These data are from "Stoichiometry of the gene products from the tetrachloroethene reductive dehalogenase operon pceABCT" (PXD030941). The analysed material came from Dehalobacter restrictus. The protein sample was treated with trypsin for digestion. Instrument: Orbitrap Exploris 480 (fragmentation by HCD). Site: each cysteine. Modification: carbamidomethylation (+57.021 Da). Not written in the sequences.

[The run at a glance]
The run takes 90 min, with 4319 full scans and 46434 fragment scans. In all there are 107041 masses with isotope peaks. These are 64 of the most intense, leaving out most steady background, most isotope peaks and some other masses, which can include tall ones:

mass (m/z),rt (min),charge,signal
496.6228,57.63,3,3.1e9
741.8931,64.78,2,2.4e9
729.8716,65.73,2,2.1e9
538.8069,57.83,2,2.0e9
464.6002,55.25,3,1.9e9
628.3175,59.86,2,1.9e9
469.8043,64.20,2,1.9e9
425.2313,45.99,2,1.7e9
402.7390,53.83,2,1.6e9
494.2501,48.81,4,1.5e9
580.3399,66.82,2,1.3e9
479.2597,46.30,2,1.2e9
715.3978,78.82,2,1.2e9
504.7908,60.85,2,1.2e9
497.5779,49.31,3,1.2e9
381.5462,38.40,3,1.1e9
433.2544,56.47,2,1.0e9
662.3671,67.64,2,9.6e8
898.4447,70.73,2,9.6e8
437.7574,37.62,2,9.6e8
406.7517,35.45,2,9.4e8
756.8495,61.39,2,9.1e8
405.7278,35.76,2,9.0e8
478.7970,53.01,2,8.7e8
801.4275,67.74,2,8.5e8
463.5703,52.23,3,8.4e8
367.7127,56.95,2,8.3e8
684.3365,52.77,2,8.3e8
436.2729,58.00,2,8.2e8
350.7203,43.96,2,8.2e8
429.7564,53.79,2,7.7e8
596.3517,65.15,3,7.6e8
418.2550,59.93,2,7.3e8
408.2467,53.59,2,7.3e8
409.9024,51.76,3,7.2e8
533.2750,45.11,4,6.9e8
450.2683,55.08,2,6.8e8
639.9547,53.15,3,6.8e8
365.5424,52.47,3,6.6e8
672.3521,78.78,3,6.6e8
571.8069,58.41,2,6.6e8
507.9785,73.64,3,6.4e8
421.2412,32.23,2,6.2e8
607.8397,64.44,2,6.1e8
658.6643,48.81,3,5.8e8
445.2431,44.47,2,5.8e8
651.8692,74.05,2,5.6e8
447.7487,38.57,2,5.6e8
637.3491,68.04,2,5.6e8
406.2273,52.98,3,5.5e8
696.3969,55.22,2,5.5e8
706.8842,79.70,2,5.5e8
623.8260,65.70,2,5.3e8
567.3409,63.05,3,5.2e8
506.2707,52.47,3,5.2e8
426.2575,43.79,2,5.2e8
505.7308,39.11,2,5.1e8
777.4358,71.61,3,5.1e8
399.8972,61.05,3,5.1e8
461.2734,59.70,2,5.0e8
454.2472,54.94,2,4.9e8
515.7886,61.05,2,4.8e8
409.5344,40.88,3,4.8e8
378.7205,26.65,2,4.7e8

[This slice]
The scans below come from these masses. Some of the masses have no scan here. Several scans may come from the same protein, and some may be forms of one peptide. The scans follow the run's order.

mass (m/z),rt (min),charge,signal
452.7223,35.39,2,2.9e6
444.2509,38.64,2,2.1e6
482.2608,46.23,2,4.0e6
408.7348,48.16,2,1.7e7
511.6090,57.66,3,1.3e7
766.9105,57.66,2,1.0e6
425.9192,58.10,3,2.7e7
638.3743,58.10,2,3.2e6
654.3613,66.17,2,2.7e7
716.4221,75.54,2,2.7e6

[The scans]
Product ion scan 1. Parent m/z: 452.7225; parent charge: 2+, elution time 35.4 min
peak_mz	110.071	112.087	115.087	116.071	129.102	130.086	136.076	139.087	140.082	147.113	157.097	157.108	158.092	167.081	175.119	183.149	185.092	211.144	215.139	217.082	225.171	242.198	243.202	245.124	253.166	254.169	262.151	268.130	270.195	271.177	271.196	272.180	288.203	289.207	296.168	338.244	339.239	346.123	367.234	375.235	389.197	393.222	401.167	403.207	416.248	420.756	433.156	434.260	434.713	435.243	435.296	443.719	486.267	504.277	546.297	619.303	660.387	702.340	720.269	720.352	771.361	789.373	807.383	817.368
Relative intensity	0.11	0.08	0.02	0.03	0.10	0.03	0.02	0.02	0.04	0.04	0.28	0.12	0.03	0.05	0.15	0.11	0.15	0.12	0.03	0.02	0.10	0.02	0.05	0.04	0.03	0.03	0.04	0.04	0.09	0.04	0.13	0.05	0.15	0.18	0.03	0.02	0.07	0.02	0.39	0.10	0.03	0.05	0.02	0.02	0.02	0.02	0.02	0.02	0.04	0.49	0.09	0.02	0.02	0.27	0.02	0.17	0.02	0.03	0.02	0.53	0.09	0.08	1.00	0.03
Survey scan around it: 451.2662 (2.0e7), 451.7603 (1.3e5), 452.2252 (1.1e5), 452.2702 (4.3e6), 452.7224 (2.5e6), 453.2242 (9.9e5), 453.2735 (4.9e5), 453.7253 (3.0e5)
Ranking: {"PSTDELSR": "99%"}
Source protein: UbiD family decarboxylase (GQ588_10250, A0A857DJ56)
Annotation: 112.087 immonium R-17; 157.097 a2; 157.108 y1-18; 158.092 y1-17; 167.081 b2-18; 175.119 y1; 185.092 b2; 217.082 TD internal; 245.124 y2-17; 262.151 y2; 268.130 b3-18; 346.123 TDE internal; 375.235 y3; 401.167 b4; 433.156 STDE internal; 443.719 p-18(2+); 486.267 y4-18; 504.277 y4; 619.303 y5; 702.340 y6-18; 720.352 y6; 789.373 y7-18; 807.383 y7

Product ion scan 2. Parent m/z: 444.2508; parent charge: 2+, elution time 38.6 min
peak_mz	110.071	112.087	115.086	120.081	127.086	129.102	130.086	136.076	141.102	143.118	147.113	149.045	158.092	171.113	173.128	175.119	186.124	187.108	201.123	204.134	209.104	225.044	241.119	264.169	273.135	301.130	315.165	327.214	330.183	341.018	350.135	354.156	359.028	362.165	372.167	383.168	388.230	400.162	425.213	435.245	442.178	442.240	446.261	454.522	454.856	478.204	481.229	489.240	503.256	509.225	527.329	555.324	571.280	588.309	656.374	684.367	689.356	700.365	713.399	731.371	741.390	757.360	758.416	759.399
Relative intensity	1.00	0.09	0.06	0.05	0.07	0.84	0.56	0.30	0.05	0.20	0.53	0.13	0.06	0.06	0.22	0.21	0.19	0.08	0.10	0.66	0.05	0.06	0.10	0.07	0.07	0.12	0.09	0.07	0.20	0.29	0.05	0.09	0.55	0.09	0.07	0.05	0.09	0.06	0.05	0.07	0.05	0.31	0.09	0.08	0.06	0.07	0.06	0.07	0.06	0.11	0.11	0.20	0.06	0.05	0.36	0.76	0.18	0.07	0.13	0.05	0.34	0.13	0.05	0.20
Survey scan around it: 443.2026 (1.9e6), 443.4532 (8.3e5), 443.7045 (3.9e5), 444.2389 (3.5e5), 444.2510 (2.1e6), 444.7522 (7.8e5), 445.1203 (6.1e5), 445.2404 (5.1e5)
Ranking: {"GLRDLEGK": "99%"}
Source protein: Citrate synthase (GQ588_13430, A0A857DME7)
Annotation: 112.087 immonium R-17; 129.102 y1-18; 130.086 y1-17; 143.118 a2; 147.113 y1; 171.113 b2; 186.124 y2-18; 187.108 y2-17; 204.134 y2; 315.165 y3-18; 327.214 b3; 425.213 b4-17; 435.245 p-18(2+); 442.240 b4; 446.261 y4; 527.329 a5; 555.324 b5; 656.374 a6; 684.367 b6; 700.365 y6-17; 741.390 b7

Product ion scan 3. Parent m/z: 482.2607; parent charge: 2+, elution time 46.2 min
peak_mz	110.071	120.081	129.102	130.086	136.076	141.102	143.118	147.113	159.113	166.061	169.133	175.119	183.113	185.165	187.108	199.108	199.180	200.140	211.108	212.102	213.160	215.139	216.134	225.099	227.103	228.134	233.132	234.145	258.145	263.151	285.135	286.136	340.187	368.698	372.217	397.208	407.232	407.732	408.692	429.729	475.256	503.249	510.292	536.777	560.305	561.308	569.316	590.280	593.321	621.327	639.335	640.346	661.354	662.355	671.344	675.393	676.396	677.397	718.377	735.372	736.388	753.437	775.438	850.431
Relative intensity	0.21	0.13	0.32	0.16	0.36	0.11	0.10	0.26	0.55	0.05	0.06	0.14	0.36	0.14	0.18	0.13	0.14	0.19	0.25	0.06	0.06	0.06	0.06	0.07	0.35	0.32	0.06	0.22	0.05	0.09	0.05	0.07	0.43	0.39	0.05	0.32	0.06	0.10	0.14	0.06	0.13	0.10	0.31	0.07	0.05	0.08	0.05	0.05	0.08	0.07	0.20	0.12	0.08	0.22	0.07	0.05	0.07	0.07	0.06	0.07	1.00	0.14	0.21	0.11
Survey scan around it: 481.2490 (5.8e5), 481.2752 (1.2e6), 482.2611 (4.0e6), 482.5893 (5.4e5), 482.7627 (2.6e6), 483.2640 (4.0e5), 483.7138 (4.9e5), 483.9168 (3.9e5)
Ranking: {"INPELYSK": "99%"}
Source protein: Citrate synthase (GQ588_13430, A0A857DME7)
Annotation: 129.102 y1-18; 130.086 y1-17; 136.076 immonium Y; 147.113 y1; 199.108 PE-28 internal; 200.140 a2; 211.108 b2-17; 212.102 NP internal; 216.134 y2-18; 227.103 PE internal; 228.134 b2; 234.145 y2; 340.187 PEL internal; 368.698 y6(2+); 397.208 y3; 503.249 PELY internal; 510.292 y4; 590.280 PELYS internal; 621.327 y5-18; 639.335 y5; 718.377 y6-18; 736.388 y6; 850.431 y7

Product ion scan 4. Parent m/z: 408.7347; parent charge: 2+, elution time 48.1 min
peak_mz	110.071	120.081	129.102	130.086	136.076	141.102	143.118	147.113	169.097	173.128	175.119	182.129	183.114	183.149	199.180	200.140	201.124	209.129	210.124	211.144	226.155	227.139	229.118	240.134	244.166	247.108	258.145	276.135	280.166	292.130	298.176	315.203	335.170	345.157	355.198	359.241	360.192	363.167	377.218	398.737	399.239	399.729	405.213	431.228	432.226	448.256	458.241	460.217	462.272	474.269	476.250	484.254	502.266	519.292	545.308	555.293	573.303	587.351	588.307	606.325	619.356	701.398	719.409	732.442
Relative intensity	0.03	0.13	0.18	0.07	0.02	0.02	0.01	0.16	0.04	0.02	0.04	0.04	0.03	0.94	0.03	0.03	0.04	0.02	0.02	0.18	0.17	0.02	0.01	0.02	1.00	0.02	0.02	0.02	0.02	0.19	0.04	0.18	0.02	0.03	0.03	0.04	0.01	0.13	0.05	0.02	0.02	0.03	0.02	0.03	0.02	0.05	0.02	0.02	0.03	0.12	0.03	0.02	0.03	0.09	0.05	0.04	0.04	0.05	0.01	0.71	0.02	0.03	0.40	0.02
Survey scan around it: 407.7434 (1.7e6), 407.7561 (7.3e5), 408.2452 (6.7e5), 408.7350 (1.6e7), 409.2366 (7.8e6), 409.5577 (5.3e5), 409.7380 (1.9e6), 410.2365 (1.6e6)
Ranking: {"PLSGFAPK": "99%"}
Source protein: UbiD family decarboxylase (GQ588_10250, A0A857DJ56)
Annotation: 120.081 immonium F; 129.102 y1-18; 130.086 y1-17; 141.102 AP-28 internal; 147.113 y1; 169.097 AP internal; 173.128 LS-28 internal; 183.114 LS-18 internal; 183.149 a2; 201.124 LS internal; 211.144 b2; 226.155 y2-18; 227.139 y2-17; 240.134 LSG-18 internal; 244.166 y2; 258.145 LSG internal; 276.135 GFA internal; 280.166 b3-18; 292.130 SGF internal; 298.176 b3; 315.203 y3; 355.198 b4; 363.167 SGFA internal; 399.729 p-18(2+); 405.213 LSGF internal; 462.272 y4; 474.269 a5; 484.254 b5-18; 502.266 b5; 519.292 y5; 545.308 a6; 555.293 b6-18; 573.303 b6; 606.325 y6; 701.398 y7-18; 719.409 y7

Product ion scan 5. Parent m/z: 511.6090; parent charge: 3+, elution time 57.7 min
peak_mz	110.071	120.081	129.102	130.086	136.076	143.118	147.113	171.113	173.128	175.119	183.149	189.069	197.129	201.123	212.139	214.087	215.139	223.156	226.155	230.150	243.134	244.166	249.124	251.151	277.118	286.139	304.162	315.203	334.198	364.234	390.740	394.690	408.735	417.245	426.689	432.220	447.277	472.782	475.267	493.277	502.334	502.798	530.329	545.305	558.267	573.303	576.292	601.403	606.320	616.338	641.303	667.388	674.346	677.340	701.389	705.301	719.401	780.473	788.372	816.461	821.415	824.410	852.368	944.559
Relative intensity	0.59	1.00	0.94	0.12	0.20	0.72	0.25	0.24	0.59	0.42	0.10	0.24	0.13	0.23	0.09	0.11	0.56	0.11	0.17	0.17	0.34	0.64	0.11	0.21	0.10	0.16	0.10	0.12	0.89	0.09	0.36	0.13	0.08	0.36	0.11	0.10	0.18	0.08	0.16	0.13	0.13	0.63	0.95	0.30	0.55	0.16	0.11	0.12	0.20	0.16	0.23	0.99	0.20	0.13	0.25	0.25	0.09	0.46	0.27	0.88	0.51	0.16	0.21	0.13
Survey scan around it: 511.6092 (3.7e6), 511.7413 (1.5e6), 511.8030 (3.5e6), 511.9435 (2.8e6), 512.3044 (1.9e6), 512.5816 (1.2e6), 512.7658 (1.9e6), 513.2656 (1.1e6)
Relative to scan 4, the neutral mass is about 716.35 Da heavier. The peaks in common include that scan's y1, y2, y3 and y6.
Ranking: {"MGIDATKPLSGFAPK": "99%"}
Source protein: UbiD family decarboxylase (GQ588_10250, A0A857DJ56)
Annotation: 120.081 immonium F; 129.102 y1-18; 130.086 y1-17; 147.113 y1; 189.069 b2; 226.155 y2-18; 244.166 y2; 286.139 GID internal; 315.203 y3; 408.735 y8(2+); 472.782 y9(2+); 573.303 PLSGFA internal; 606.320 y6; 616.338 y12(2+); 701.389 y14(2+); 816.461 y8; 944.559 y9
Looks chimeric with: ELLHLLER, 2+, precursor 511.80. Ions: 175.119 y1; 243.134 b2; 304.162 y2; 417.245 y3; 493.277 b4; 530.329 y4; 667.388 y5; 780.473 y6

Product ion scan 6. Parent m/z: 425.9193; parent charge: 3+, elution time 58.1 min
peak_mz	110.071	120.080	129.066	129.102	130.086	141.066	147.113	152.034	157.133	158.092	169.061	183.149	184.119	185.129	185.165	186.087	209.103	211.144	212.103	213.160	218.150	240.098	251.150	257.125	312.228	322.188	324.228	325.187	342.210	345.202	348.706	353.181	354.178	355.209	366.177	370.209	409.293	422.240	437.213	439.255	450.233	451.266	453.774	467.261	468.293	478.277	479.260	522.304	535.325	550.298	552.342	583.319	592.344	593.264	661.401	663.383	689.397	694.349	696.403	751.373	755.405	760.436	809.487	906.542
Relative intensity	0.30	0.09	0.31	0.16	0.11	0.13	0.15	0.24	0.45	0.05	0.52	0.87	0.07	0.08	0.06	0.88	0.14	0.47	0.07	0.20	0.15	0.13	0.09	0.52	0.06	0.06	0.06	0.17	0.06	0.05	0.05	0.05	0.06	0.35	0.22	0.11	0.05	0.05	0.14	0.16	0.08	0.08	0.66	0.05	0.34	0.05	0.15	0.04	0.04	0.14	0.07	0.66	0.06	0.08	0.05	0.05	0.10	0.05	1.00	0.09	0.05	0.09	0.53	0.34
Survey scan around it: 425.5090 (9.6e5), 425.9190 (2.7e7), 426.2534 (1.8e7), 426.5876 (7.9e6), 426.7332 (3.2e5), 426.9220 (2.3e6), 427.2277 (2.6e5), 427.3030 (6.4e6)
Ranking: {"GQAIPLIDLHAK": "99%"}
Source protein: Chemotaxis protein CheW (GQ588_11490, A0A857DIU7)
Annotation: 110.071 immonium H; 129.102 y1-18; 130.086 y1-17; 147.113 y1; 157.133 AI-28 internal; 158.092 a2; 169.061 b2-17; 183.149 IP-28 internal; 185.129 AI internal; 186.087 b2; 209.103 HA internal; 211.144 IP internal; 218.150 y2; 240.098 b3-17; 251.150 LH internal; 257.125 b3; 322.188 LHA internal; 324.228 IPL internal; 348.706 y6(2+); 353.181 b4-17; 355.209 y3; 366.177 DLH internal; 370.209 b4; 437.213 DLHA internal; 439.255 PLID internal; 450.233 b5-17; 451.266 y4-17; 453.774 y8(2+); 467.261 b5; 468.293 y4; 479.260 IDLH internal; 552.342 PLIDL internal; 583.319 y5; 689.397 PLIDLH internal; 696.403 y6; 809.487 y7; 906.542 y8

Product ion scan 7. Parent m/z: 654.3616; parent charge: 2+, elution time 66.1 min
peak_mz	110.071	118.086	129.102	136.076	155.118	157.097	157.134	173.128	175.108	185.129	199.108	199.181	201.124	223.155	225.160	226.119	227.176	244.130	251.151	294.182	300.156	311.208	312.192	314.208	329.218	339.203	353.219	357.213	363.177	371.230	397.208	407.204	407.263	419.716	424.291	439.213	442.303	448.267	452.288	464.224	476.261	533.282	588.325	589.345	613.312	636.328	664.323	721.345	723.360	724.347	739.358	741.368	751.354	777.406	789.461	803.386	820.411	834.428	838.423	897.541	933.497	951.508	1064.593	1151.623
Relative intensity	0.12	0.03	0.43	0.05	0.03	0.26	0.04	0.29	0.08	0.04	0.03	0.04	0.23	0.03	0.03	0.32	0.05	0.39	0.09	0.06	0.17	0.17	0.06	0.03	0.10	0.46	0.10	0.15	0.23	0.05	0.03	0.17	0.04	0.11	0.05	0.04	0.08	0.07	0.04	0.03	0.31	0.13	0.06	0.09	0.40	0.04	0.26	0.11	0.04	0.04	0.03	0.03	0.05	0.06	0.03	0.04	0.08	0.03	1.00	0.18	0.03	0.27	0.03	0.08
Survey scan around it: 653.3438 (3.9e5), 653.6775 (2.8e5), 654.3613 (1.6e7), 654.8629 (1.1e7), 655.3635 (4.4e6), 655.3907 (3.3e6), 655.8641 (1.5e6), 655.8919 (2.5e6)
Ranking: {"GVSILPQHLGMGV": "99%"}
Source protein: UbiD family decarboxylase (GQ588_10250, A0A857DJ56)
Annotation: 110.071 immonium H; 118.086 y1; 129.102 a2; 157.097 b2; 173.128 SI-28 internal; 175.108 y2; 199.181 IL-28 internal; 201.124 SI internal; 223.155 HL-28 internal; 226.119 b3-18; 227.176 IL internal; 244.130 b3; 251.151 HL internal; 314.208 SIL internal; 329.218 a4; 339.203 b4-18; 357.213 b4; 363.177 PQH internal; 419.716 y8(2+); 439.213 HLGM internal; 452.288 b5-18; 476.261 LPQH internal; 533.282 PQHLG internal; 613.312 y6; 664.323 PQHLGM internal; 724.347 y7-17; 741.368 y7; 838.423 y8; 951.508 y9; 1064.593 y10; 1151.623 y11

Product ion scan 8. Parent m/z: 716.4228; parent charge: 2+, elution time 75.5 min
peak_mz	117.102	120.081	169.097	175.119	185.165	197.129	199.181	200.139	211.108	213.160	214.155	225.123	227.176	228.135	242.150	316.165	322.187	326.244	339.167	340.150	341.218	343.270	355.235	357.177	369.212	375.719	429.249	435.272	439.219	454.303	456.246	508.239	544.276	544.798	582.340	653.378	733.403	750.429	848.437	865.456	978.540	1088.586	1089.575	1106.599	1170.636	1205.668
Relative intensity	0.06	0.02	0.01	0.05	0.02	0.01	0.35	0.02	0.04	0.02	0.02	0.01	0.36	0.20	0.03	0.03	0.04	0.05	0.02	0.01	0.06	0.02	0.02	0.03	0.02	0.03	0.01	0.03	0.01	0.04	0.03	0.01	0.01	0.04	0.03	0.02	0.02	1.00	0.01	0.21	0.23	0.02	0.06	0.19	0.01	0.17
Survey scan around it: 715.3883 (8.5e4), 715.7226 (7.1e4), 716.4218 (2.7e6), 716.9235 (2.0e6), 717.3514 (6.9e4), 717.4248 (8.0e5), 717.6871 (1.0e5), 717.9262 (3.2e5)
Ranking: {"LIVQLDPAFIFR": "99%"}
Source protein: Chemotaxis protein CheW (GQ588_11490, A0A857DIU7)
Annotation: 120.081 immonium F; 169.097 PA internal; 175.119 y1; 185.165 IV-28 internal; 199.181 a2; 200.139 VQ-28 internal; 213.160 IV internal; 214.155 QL-28 internal; 227.176 b2; 228.135 VQ internal; 242.150 QL internal; 316.165 PAF internal; 322.187 y2; 326.244 b3; 341.218 IVQ internal; 357.177 QLD internal; 375.719 y6(2+); 429.249 PAFI internal; 435.272 y3; 454.303 b4; 456.246 VQLD internal; 544.798 y9-18(2+); 582.340 y4; 653.378 y5; 733.403 y6-17; 750.429 y6; 848.437 y7-17; 865.456 y7; 978.540 y8; 1088.586 y9-18; 1089.575 y9-17; 1106.599 y9; 1205.668 y10

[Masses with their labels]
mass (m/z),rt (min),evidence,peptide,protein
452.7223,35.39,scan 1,PSTDELSR,UbiD family decarboxylase (A0A857DJ56)
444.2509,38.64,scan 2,GLRDLEGK,Citrate synthase (A0A857DME7)
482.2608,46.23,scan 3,INPELYSK,Citrate synthase (A0A857DME7)
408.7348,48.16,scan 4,PLSGFAPK,UbiD family decarboxylase (A0A857DJ56)
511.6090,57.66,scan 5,MGIDATKPLSGFAPK,UbiD family decarboxylase (A0A857DJ56)
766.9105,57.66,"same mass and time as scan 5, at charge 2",MGIDATKPLSGFAPK,UbiD family decarboxylase (A0A857DJ56)
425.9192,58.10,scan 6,GQAIPLIDLHAK,Chemotaxis protein CheW (A0A857DIU7)
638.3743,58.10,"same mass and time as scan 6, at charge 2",GQAIPLIDLHAK,Chemotaxis protein CheW (A0A857DIU7)
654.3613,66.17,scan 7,GVSILPQHLGMGV,UbiD family decarboxylase (A0A857DJ56)
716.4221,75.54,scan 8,LIVQLDPAFIFR,Chemotaxis protein CheW (A0A857DIU7)

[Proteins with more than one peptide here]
- Scans 1, 4, 5 and 7: 4 peptides of UbiD family decarboxylase (GQ588_10250, A0A857DJ56). These scans cover residues 395-407, 411-418 and 422-436 of its 455 residues.
- Scans 2 and 3: 2 peptides of Citrate synthase (GQ588_13430, A0A857DME7). These scans cover residues 30-37 and 43-50 of its 459 residues.
- Scans 6 and 8: 2 peptides of Chemotaxis protein CheW (GQ588_11490, A0A857DIU7). These scans cover residues 49-60 and 120-131 of its 142 residues.